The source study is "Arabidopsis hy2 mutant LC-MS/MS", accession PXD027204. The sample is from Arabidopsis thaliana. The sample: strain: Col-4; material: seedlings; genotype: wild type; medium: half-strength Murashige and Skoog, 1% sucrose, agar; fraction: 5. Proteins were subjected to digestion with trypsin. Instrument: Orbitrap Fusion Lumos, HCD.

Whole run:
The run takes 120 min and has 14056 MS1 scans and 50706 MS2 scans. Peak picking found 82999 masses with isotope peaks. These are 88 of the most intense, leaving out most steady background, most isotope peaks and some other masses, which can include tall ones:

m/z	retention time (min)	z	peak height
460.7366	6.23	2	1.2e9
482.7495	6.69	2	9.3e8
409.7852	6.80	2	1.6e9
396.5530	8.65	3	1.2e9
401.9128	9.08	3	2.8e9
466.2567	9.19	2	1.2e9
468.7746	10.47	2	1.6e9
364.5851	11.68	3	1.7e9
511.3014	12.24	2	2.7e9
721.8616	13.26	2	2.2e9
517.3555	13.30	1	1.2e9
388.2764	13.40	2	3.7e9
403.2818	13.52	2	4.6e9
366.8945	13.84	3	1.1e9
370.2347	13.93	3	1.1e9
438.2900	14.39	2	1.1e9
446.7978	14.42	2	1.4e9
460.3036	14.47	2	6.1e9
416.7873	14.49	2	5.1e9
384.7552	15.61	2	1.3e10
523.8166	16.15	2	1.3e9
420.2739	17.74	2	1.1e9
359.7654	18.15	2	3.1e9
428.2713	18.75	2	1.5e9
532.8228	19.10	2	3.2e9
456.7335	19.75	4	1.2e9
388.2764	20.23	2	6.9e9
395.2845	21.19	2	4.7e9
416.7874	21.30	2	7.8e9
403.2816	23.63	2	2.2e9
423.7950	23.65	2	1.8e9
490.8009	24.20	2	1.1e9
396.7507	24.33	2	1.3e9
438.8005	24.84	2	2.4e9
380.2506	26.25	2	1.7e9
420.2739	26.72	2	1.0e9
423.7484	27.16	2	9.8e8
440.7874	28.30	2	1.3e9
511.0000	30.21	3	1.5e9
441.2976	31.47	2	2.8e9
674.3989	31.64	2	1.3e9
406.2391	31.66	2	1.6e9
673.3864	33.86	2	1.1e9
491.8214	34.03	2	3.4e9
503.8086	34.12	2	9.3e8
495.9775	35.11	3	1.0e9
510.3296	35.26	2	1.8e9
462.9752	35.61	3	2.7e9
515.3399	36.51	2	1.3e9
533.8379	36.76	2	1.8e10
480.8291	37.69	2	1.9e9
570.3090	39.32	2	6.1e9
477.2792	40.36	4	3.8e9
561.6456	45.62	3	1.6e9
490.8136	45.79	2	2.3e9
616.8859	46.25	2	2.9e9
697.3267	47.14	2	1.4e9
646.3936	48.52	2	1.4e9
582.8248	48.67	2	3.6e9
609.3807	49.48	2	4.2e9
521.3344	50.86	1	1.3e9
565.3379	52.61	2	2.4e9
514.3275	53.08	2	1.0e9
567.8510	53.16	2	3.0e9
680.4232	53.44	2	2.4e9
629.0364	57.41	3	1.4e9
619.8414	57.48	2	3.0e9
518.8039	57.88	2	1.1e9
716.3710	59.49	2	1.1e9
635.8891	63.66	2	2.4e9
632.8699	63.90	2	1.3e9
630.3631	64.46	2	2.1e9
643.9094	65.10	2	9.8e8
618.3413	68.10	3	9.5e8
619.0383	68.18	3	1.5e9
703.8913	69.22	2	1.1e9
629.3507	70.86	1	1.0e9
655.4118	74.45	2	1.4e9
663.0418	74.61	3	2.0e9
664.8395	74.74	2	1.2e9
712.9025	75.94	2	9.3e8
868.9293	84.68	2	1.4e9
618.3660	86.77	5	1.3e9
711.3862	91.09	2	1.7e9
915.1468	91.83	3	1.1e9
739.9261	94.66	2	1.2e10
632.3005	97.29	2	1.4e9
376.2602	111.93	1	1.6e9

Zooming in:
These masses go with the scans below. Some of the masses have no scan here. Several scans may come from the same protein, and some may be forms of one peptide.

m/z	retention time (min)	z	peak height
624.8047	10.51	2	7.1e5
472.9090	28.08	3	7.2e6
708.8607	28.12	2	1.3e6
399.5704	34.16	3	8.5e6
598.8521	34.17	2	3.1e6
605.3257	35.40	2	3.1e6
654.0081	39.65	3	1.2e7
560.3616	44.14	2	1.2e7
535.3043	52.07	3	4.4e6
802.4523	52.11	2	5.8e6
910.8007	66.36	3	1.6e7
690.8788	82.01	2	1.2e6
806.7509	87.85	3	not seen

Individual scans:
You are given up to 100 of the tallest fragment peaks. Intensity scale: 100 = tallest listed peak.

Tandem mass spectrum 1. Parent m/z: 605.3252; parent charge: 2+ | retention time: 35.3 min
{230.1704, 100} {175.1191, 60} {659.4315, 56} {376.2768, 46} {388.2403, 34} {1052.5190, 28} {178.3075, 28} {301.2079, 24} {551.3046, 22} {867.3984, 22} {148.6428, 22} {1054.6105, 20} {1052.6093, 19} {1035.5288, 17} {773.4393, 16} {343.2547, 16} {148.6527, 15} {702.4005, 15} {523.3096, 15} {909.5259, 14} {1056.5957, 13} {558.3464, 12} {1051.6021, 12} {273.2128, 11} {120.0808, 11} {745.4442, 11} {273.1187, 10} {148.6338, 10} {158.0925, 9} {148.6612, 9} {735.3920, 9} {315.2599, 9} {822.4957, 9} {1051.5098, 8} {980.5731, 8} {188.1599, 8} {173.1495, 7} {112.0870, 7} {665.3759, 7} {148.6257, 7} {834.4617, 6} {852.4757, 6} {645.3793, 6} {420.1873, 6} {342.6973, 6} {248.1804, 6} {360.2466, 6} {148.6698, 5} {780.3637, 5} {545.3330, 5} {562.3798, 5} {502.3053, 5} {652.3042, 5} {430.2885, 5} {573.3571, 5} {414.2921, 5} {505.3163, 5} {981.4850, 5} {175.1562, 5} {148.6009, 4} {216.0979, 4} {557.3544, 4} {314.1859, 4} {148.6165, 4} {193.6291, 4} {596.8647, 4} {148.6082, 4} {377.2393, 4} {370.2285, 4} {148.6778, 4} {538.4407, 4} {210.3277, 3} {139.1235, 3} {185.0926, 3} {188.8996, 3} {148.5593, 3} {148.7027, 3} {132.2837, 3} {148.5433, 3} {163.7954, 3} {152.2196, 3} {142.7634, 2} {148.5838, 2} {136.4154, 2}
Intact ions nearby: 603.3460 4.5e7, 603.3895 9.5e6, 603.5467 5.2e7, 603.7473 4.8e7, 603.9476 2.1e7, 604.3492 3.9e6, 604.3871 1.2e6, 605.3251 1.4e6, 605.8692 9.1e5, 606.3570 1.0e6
Annotated peaks: y1 +R 175.1191, y6 652.3042, y7 +Q 780.3637, y8 +S 867.3984, b1 +(tmt)-L 343.2547, b2 +S 430.2885, b3 +Q 558.3464, b4 +S 645.3793, b5 +G 702.4005, b6 +A 773.4393, b8 +FD 1035.5288, y1-NH3 158.0925, y2-NH3 273.1187, y3-NH3 420.1873, a1 315.2599, a6 745.4442, internal SGA 216.0979, imm R-NH3 112.0870, imm F 120.0808, intact tag 230.1704
Best hit: (tmt)-LSQSGAFDR, probability 99%
Source protein: Nuclear pore complex protein NUP133 (NUP133, F4IGA5)
Likely also present: (tmt)-ASYPSVK(tmt)/2 at m/z 605.37, with y1 376.2768, b2 388.2403, b3 551.3046, y3 562.3798, y4 659.4315, b5 735.3920, y5 822.4957, b6 834.4617, y6 909.5259

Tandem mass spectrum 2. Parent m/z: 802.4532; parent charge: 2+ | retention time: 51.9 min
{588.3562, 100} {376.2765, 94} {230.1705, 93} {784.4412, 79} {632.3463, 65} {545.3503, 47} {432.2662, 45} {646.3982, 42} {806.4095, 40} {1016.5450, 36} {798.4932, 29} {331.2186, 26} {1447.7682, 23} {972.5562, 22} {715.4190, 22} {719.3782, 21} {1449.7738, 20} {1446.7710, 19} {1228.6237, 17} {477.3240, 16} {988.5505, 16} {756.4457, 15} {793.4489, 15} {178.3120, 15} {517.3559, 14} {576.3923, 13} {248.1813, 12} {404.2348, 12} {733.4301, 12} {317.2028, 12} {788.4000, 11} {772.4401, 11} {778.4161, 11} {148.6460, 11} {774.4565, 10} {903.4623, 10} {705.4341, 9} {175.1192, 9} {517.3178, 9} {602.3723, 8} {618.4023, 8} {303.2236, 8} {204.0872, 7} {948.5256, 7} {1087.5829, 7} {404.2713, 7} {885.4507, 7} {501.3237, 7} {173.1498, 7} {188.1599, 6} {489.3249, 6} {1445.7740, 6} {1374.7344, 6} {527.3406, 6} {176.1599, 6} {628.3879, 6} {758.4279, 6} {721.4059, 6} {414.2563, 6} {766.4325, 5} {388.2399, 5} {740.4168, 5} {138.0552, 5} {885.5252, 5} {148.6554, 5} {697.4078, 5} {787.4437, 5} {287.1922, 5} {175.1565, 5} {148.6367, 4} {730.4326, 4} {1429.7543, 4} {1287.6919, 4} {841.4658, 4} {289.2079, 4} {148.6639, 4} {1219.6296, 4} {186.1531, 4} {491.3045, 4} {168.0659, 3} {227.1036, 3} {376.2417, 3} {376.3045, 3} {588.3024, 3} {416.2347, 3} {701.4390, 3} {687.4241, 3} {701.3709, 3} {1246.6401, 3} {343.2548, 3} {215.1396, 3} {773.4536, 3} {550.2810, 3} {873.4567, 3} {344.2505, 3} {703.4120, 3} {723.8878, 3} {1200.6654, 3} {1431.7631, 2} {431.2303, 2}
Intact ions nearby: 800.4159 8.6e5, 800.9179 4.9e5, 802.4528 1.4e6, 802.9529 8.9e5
Annotated peaks: y1 +K(tmt) 376.2765, y2 +D 491.3045, y3 +P 588.3562, y4 +I 701.4390, y5 +P 798.4932, y6 +S 885.5252, y7 +S 972.5562, y8 +D 1087.5829, y9 +L 1200.6654, y10 +S 1287.6919, b1 +(tmt)-S 317.2028, b2 +S 404.2348, b3 +L 517.3178, b4 +D 632.3463, b5 +S 719.3782, b6 +S 806.4095, b7 +P 903.4623, b8 +I 1016.5450, b10 +PD 1228.6237, b5-H2O 701.3709, b6-H2O 788.4000, b7-H2O 885.4507, a1 289.2079, a2 376.2417, a3 489.3249, a6 778.4161, a8 988.5505, prec-H2O++ 793.4489, intact tag 230.1705
Best hit: (tmt)-SSLDSSPIPDK(tmt), probability 99%
Source protein: J domain-containing protein required for chloroplast accumulation response 1 (JAC1, Q9C9Q4)

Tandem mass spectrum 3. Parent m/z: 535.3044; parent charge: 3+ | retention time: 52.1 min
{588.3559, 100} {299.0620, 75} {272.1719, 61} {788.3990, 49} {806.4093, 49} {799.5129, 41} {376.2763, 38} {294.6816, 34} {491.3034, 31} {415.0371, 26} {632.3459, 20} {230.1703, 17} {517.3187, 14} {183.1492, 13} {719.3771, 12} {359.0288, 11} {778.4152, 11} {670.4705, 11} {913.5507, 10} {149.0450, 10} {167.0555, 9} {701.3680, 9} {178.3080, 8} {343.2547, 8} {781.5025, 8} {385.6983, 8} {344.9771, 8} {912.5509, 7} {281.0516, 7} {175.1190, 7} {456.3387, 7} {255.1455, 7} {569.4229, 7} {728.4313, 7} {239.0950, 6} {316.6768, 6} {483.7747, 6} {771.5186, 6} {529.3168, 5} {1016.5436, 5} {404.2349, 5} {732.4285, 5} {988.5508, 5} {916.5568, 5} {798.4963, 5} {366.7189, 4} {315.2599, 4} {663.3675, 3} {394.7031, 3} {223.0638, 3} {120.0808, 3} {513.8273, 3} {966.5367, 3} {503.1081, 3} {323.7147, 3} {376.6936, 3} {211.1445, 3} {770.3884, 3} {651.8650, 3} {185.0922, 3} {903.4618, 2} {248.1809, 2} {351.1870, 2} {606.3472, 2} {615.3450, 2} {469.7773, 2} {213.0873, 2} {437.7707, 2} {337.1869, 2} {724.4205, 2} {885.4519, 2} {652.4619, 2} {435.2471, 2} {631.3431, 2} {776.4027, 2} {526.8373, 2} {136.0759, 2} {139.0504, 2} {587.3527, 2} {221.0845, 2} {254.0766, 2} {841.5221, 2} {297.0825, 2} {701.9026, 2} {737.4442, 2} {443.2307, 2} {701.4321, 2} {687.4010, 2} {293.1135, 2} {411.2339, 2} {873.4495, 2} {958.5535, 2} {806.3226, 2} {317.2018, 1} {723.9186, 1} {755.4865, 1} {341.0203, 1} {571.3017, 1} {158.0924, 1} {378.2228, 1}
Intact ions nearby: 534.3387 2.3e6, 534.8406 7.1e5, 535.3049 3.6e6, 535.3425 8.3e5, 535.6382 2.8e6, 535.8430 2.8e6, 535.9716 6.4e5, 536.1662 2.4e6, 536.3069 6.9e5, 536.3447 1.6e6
The same neutral mass as scan 2, in a different charge state and at about the same time. Shared peaks include scan 2's b5, b6, b7, b8, y1, y2, y3 and y5.
Annotated peaks: y1 +K(tmt) 376.2763, y2 +D 491.3034, y3 +P 588.3559, y3++ 294.6816, y5 +PI 798.4963, b1 +(tmt)-S 317.2018, b2 +S 404.2349, b3 +L 517.3187, b4 +D 632.3459, b5 +S 719.3771, b6 +S 806.4093, b7 +P 903.4618, b8 +I 1016.5436, b5-H2O 701.3680, b6-H2O 788.3990, b7-H2O 885.4519, a6 778.4152, a8 988.5508, internal PI-CO 183.1492, internal SP 185.0922, internal PI 211.1445, internal PD 213.0873, intact tag 230.1703
Best hit: (tmt)-SSLDSSPIPDK(tmt), probability 99%
Source protein: J domain-containing protein required for chloroplast accumulation response 1 (JAC1, Q9C9Q4)

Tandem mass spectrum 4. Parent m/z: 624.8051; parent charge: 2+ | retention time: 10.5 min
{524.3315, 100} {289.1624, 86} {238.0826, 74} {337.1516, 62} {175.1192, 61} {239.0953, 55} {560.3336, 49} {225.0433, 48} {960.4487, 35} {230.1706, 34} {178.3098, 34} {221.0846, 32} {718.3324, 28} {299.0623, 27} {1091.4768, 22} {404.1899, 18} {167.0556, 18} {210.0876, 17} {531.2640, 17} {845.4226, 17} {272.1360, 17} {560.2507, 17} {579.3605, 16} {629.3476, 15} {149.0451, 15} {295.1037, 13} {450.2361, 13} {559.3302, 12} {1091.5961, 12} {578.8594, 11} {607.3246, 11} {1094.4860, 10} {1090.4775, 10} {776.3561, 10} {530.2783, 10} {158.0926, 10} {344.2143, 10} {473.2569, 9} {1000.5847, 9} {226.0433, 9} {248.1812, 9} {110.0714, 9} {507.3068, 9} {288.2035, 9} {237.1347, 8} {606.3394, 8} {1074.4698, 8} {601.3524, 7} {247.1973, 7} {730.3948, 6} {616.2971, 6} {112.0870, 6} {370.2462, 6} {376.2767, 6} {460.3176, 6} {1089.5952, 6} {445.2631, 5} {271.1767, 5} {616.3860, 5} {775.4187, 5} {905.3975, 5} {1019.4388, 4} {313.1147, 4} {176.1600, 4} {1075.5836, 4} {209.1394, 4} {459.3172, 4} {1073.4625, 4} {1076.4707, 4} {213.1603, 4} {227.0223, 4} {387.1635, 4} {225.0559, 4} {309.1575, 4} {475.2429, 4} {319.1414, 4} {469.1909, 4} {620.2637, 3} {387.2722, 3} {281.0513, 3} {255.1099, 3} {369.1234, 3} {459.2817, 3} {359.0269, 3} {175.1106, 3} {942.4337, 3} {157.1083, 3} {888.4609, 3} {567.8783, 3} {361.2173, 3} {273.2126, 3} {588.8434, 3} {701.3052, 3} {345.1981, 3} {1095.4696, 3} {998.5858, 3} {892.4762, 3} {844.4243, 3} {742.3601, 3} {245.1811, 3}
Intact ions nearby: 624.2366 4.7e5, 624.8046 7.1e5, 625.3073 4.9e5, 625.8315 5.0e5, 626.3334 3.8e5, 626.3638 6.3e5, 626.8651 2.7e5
Annotated peaks: y1 +R 175.1192, y2 +N 289.1624, y3 +D 404.1899, y5 +TD 620.2637, y7 +GV 776.3561, y8 +E 905.3975, b1 +(tmt)-N 344.2143, b2 +E 473.2569, b3 +G 530.2783, b4 +V 629.3476, b5 +T 730.3948, b6 +D 845.4226, b7 +D 960.4487, y1-H2O 157.1083, y1-NH3 158.0926, y2-NH3 272.1360, y3-NH3 387.1635, b7-H2O 942.4337, a2 445.2631, a4 601.3524, prec-NH3++ 616.2971, imm R-NH3 112.0870, intact tag 230.1706
Best hit: (tmt)-NEGVTDDNR, probability 99%
Source protein: CMP-sialic acid transporter 4 (At4g35335, F4JN00)

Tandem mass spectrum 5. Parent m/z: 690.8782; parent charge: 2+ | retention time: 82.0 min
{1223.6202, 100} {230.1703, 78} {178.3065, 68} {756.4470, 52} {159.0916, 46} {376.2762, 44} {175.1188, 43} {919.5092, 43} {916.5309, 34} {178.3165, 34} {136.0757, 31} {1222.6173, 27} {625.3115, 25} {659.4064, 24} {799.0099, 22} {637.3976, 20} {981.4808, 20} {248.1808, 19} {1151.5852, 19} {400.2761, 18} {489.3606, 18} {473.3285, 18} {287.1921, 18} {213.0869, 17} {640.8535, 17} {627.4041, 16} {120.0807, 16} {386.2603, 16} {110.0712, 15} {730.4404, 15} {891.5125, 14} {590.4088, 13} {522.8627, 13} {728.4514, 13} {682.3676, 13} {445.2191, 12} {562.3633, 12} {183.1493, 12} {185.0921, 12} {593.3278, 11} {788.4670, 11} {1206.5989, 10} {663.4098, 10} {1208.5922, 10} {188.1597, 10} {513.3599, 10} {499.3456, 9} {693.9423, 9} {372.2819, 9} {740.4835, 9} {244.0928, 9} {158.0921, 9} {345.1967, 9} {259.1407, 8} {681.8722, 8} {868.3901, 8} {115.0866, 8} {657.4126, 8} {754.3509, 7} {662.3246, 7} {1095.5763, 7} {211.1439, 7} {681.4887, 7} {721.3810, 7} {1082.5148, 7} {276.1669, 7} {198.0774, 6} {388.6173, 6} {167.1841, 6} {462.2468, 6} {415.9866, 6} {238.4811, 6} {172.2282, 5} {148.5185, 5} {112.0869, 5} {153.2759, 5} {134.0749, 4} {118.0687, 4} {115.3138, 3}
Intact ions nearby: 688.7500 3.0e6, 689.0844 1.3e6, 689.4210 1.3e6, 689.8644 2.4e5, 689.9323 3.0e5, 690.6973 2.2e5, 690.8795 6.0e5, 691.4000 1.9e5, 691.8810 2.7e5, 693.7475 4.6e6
Annotated peaks: y1 +R 175.1188, y2 +T 276.1669, y3 +W 462.2468, y4 +Y 625.3115, y5 +E 754.3509, y6 +N 868.3901, y7 +L 981.4808, b1 +(tmt)-G 287.1921, b2 +L 400.2761, b3 +L 513.3599, b4 +N 627.4041, b5 +E 756.4470, b6 +Y 919.5092, y1-NH3 158.0921, y2-NH3 259.1407, y3-NH3 445.2191, a2 372.2819, a5 728.4514, a6 891.5125, prec-H2O++ 681.8722, prec-NH3++ 682.3676, imm R-NH3 112.0869, imm Y 136.0757, imm W 159.0916, intact tag 230.1703
Best hit: (tmt)-GLLNEYWTR, probability 99%
Source protein: Nuclear pore complex protein NUP133 (NUP133, F4IGA5)

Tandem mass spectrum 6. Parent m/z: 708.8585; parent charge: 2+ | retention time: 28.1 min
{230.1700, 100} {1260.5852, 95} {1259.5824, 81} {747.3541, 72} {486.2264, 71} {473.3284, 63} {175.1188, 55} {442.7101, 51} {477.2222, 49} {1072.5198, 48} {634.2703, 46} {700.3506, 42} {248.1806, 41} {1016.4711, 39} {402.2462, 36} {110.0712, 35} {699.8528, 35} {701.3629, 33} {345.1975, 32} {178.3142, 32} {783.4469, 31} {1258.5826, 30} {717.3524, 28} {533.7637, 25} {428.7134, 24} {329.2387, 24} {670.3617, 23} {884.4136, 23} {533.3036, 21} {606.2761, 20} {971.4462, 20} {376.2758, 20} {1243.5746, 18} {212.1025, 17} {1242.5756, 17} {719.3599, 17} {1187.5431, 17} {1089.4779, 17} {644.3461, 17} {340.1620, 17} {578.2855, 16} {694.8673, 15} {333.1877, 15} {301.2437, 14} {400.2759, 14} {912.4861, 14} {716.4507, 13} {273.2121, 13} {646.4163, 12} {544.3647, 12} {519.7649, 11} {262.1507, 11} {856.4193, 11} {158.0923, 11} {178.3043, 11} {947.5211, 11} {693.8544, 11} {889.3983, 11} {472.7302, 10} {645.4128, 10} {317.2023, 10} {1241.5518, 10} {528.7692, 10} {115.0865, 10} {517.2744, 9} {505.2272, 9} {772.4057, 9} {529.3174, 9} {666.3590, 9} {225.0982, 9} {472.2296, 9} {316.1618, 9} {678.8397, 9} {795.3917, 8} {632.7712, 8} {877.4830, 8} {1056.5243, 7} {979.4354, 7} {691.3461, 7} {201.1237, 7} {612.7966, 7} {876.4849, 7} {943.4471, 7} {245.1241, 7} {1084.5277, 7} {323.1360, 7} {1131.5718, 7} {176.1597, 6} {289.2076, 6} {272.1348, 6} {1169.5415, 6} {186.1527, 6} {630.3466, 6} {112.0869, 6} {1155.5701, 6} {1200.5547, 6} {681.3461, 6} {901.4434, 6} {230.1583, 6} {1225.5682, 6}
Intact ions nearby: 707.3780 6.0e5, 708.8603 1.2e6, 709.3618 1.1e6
Annotated peaks: y1 +R 175.1188, y2 +S 262.1507, y3 +A 333.1877, y5 +SI 533.3036, y6 +H 670.3617, y7 +L 783.4469, y8 +E 912.4861, y9 +C(cam) 1072.5198, b1 +(tmt)-D 345.1975, b2 +C(cam) 505.2272, b3 +E 634.2703, b4 +L 747.3541, b5 +H 884.4136, b5++ 442.7101, b6 +S 971.4462, b6++ 486.2264, b7 +I 1084.5277, b8 +A 1155.5701, b8++ 578.2855, y1-NH3 158.0923, y2-NH3 245.1241, y3-NH3 316.1618, b6-H2O++ 477.2222, b7-H2O++ 533.7637, b9-H2O++ 612.7966, a1 317.2023, a3 606.2761, a4 719.3599, a5 856.4193, a6 943.4471, prec-H2O++ 699.8528, prec-NH3++ 700.3506, internal SI 201.1237, internal HS 225.0982, imm H 110.0712, imm R-NH3 112.0869, intact tag 230.1700
Best hit: (tmt)-DC(cam)ELHSIASR, probability 99%
Source protein: Probable pectinesterase 68 (PME68, Q8LPF3)

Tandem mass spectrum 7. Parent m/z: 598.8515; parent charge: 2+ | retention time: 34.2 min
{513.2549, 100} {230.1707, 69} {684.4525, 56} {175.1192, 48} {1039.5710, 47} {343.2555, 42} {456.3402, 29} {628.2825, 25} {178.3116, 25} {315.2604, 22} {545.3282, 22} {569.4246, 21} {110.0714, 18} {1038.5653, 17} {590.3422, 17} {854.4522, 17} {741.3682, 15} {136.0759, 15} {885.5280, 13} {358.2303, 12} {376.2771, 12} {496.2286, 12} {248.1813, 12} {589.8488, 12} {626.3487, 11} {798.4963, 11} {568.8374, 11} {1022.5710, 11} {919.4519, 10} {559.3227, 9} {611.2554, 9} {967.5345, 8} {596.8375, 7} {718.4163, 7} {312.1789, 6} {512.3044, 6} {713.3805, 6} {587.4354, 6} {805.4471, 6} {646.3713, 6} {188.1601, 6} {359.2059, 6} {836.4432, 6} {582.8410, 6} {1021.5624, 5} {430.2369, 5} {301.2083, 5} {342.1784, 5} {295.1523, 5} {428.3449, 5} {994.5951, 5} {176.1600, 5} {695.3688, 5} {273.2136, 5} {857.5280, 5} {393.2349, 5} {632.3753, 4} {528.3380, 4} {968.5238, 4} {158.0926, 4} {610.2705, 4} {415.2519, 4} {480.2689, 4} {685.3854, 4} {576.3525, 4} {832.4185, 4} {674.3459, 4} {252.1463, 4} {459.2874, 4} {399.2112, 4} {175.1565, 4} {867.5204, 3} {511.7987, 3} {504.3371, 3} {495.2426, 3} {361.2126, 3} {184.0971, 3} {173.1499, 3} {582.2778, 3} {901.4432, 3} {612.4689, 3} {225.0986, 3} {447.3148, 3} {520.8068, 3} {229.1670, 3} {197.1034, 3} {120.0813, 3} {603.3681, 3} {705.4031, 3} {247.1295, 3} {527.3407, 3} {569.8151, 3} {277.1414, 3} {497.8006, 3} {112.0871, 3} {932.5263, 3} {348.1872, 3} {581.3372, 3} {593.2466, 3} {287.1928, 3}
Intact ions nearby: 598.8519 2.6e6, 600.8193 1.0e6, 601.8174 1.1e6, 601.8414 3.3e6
Annotated peaks: y1 +R 175.1192, y4 +SHN 513.2549, y5 +D 628.2825, y6 +I 741.3682, y7 +I 854.4522, b1 +(tmt)-I 343.2555, b2 +I 456.3402, b3 +I 569.4246, b4 +D 684.4525, b7++ +SHN 511.7987, y1-NH3 158.0926, y4-H2O 495.2426, y4-NH3 496.2286, y5-H2O 610.2705, y5-NH3 611.2554, y7-H2O 836.4432, a1 315.2604, a2 428.3449, prec-H2O++ 589.8488, prec-NH3++ 590.3422, internal SH-CO 197.1034, internal SH 225.0986, imm H 110.0714, imm R-NH3 112.0871, intact tag 230.1707
Best hit: (tmt)-IIIDSHNR, probability 65%; else (tmt)-IIDISNHR, probability 10%

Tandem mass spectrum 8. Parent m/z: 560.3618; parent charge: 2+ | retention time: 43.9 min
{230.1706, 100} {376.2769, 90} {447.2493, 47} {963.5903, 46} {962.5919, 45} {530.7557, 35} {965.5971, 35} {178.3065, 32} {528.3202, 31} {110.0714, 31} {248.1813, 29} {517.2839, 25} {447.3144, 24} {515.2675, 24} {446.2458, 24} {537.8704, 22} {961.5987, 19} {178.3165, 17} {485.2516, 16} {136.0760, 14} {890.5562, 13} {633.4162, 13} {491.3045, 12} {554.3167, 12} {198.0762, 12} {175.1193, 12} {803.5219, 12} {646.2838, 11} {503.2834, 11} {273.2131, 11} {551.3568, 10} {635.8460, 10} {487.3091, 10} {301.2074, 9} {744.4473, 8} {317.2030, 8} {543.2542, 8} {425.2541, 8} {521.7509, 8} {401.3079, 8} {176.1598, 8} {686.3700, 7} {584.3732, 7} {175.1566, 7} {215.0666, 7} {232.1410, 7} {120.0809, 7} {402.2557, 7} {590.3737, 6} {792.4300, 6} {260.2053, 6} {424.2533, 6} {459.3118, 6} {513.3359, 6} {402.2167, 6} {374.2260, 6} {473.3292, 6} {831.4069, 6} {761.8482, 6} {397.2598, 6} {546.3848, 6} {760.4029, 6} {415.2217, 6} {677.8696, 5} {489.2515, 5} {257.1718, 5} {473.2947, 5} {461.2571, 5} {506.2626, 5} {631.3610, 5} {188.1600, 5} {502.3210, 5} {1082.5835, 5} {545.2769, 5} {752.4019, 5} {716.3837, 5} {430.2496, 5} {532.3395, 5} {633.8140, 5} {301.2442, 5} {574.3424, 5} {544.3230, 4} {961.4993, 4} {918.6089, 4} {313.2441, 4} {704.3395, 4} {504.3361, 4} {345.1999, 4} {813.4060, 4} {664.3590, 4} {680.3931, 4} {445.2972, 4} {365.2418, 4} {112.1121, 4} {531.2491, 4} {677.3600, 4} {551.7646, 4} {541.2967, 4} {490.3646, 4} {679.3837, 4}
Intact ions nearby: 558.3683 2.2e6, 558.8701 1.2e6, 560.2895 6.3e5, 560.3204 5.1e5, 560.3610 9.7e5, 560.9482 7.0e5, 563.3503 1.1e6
Annotated peaks: y1 +K(tmt) 376.2769, y3 +GL 546.3848, y4 +S 633.4162, y6 +GL 803.5219, b1 +(tmt)-S 317.2030, b2 +G 374.2260, b3 +L 487.3091, b4 +S 574.3424, b5 +G 631.3610, b6 +L 744.4473, y5-NH3++ 365.2418, a3 459.3118, prec-H2O++ 551.3568, intact tag 230.1706
Best hit: (tmt)-SGLSGLK(tmt), probability 95%
Source protein: J domain-containing protein required for chloroplast accumulation response 1 (JAC1, Q9C9Q4)

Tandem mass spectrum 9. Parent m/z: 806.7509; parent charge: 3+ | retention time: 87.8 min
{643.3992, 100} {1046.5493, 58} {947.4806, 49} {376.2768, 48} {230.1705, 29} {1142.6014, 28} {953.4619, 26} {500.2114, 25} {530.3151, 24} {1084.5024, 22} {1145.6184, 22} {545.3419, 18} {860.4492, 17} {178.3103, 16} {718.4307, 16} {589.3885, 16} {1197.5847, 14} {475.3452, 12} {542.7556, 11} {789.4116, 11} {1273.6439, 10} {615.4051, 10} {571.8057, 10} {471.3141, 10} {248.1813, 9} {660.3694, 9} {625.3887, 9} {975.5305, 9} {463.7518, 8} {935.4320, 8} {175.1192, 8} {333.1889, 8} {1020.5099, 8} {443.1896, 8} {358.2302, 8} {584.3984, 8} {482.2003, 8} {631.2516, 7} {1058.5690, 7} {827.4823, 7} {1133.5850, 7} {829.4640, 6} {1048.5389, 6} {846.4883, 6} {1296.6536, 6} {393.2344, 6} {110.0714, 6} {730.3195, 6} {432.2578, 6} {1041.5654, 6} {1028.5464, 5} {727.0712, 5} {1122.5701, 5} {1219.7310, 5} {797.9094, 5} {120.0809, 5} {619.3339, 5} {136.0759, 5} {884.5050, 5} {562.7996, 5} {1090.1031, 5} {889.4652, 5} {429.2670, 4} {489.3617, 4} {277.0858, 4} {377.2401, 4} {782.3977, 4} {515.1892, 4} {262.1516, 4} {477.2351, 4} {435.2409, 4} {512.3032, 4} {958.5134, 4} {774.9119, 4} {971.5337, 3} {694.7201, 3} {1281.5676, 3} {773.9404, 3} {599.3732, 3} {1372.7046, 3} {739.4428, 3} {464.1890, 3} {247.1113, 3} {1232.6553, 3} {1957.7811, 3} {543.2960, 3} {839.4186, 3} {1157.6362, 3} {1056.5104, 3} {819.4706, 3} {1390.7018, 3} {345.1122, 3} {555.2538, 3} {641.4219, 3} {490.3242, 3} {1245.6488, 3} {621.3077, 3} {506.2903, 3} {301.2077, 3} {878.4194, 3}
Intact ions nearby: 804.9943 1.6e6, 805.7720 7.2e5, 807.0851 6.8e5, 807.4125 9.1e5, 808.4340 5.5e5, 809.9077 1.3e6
Annotated peaks: y1 +R 175.1192, y2 +S 262.1516, y3 +A 333.1889, y4 +V 432.2578, y5 +L 545.3419, y6 +D 660.3694, y7 +E 789.4116, y8 +A 860.4492, y9 +S 947.4806, y10 +V 1046.5493, y11 +V 1145.6184, y14 +GGM 1390.7018, b1 +(tmt)-A 301.2077, b2 +Q 429.2670, b3 +T 530.3151, b4 +I 643.3992, b6 +PS 827.4823, b7 +G 884.5050, b8 +S 971.5337, b11 +GGG 1142.6014, b12 +M 1273.6439, b13 +V 1372.7046, b3-H2O 512.3032, b4-H2O 625.3887, a4 615.4051, a12 1245.6488, internal PSGSGG 443.1896, intact tag 230.1705
Best hit: (tmt)-AQTIPSGSGGGMVVSAEDLVASR, probability 90%
Source protein: LRR receptor-like serine/threonine-protein kinase GHR1 (GHR1, C0LGQ9)
Likely also present: (tmt)-LM(ox)EYGNMLVM(ox)EQENVK(tmt)/3 at m/z 806.74, with y1 376.2768, y2 475.3452, y3 589.3885, b3 619.3339, y4 718.4307, b4 782.3977, b5 839.4186, y5 846.4883, b6 953.4619, y6 975.5305, b7 1084.5024, y7 1122.5701, b8 1197.5847, b9 1296.6536

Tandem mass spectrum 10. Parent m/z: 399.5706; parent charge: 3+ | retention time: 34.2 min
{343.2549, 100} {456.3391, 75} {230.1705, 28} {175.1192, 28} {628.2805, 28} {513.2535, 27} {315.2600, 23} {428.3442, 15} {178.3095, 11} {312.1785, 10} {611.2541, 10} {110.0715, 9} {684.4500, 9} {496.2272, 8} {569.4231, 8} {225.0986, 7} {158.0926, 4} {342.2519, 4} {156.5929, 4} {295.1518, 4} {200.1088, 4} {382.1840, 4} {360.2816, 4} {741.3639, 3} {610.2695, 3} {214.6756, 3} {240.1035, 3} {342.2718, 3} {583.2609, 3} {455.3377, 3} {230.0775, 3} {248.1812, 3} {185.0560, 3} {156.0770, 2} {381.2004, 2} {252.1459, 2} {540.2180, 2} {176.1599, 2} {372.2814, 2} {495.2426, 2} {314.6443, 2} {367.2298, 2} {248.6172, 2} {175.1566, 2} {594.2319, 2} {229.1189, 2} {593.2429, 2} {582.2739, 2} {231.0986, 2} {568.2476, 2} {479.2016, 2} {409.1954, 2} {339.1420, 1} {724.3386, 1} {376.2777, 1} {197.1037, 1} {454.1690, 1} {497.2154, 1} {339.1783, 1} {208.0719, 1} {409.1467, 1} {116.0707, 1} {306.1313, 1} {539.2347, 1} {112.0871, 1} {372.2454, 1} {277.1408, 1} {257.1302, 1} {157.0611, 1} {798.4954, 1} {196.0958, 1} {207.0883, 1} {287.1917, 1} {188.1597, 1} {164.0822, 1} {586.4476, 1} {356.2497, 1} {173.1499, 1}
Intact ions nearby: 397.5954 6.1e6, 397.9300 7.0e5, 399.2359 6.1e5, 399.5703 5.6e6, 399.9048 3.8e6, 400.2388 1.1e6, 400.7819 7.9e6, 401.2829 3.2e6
Annotated peaks: y1 +R 175.1192, y4 +SHN 513.2535, y4++ 257.1302, y5 +D 628.2805, y5++ 314.6443, y6 +I 741.3639, b1 +(tmt)-I 343.2549, b2 +I 456.3391, b3 +I 569.4231, b4 +D 684.4500, y1-NH3 158.0926, y3-NH3 409.1954, y4-H2O 495.2426, y4-NH3 496.2272, y4-NH3++ 248.6172, y5-H2O 610.2695, y5-NH3 611.2541, y5-NH3++ 306.1313, y6-NH3 724.3386, a1 315.2600, a2 428.3442, internal SH-CO 197.1037, internal SH-H2O 207.0883, internal SH 225.0986, internal ID 229.1189, internal SHN 339.1420, internal DSHN 454.1690, imm H 110.0715, imm R-NH3 112.0871, intact tag 230.1705
Best hit: (tmt)-IIIDSHNR, probability 75%

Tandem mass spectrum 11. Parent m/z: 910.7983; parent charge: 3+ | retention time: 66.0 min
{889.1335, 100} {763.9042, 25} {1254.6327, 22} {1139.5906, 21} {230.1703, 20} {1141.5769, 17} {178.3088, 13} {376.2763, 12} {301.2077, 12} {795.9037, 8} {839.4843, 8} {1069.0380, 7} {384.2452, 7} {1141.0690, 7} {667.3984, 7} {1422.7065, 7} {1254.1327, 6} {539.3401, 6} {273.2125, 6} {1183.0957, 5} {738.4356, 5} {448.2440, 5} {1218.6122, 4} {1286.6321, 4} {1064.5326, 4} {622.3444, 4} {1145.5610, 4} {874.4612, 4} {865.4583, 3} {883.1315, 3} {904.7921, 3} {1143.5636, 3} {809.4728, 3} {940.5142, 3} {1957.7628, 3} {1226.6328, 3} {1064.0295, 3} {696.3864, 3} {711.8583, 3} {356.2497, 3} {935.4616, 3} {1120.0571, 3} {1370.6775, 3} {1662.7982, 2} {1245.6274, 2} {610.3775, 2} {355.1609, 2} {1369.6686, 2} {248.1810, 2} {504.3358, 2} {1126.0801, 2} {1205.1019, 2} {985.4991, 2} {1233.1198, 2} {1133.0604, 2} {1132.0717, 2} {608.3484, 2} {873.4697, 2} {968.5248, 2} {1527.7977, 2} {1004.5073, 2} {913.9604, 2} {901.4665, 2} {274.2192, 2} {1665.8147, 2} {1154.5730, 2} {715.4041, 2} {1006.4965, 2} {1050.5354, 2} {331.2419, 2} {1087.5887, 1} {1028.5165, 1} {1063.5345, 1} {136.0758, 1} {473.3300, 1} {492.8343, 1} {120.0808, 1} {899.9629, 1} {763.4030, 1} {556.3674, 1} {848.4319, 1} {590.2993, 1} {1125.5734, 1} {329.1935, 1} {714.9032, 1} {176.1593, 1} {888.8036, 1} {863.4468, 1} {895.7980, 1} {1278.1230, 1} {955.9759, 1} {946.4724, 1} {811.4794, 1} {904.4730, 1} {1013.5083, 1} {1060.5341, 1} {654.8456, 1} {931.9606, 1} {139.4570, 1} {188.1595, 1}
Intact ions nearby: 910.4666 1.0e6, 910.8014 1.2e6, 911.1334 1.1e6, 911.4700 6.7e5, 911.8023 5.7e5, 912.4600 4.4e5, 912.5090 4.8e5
Annotated peaks: none made
Best hit: not identified
A peptide near this m/z would explain some peaks: (tmt)-AM(ox)PNTLMFRPADGNETAGAYK(tmt)/3 at m/z 910.47, with y1 376.2763, b2 448.2440, y2 539.3401, y3 610.3775, y4 667.3984, y5 738.4356, y6 839.4843, b6 873.4697, y7 968.5248, b7 1004.5073, y9 1139.5906, y12 1422.7065

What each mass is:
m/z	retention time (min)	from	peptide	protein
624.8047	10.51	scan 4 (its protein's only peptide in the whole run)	(tmt)-NEGVTDDNR	At4g35335 (rests on one peptide)
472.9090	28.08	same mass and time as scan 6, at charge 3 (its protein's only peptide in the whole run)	(tmt)-DC(cam)ELHSIASR	PME68 (rests on one peptide)
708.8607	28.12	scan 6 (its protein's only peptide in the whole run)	(tmt)-DC(cam)ELHSIASR	PME68 (rests on one peptide)
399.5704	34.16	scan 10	(tmt)-IIIDSHNR (uncertain)	-
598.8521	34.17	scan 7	(tmt)-IIIDSHNR (uncertain)	-
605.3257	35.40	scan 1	(tmt)-LSQSGAFDR	NUP133
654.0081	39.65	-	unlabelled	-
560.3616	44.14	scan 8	(tmt)-SGLSGLK(tmt)	JAC1
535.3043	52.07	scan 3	(tmt)-SSLDSSPIPDK(tmt)	JAC1
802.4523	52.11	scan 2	(tmt)-SSLDSSPIPDK(tmt)	JAC1
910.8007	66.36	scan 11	unlabelled	-
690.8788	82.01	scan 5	(tmt)-GLLNEYWTR	NUP133
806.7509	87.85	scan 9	(tmt)-AQTIPSGSGGGMVVSAEDLVASR	GHR1

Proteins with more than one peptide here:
- Scans 1 and 5: 2 peptides of Nuclear pore complex protein NUP133 (NUP133, F4IGA5). These scans cover residues 608-616 and 895-903 of its 1285 residues.
- Scans 2, 3 and 8: 2 peptides of J domain-containing protein required for chloroplast accumulation response 1 (JAC1, Q9C9Q4). These scans cover residues 261-267 and 383-393 of its 651 residues.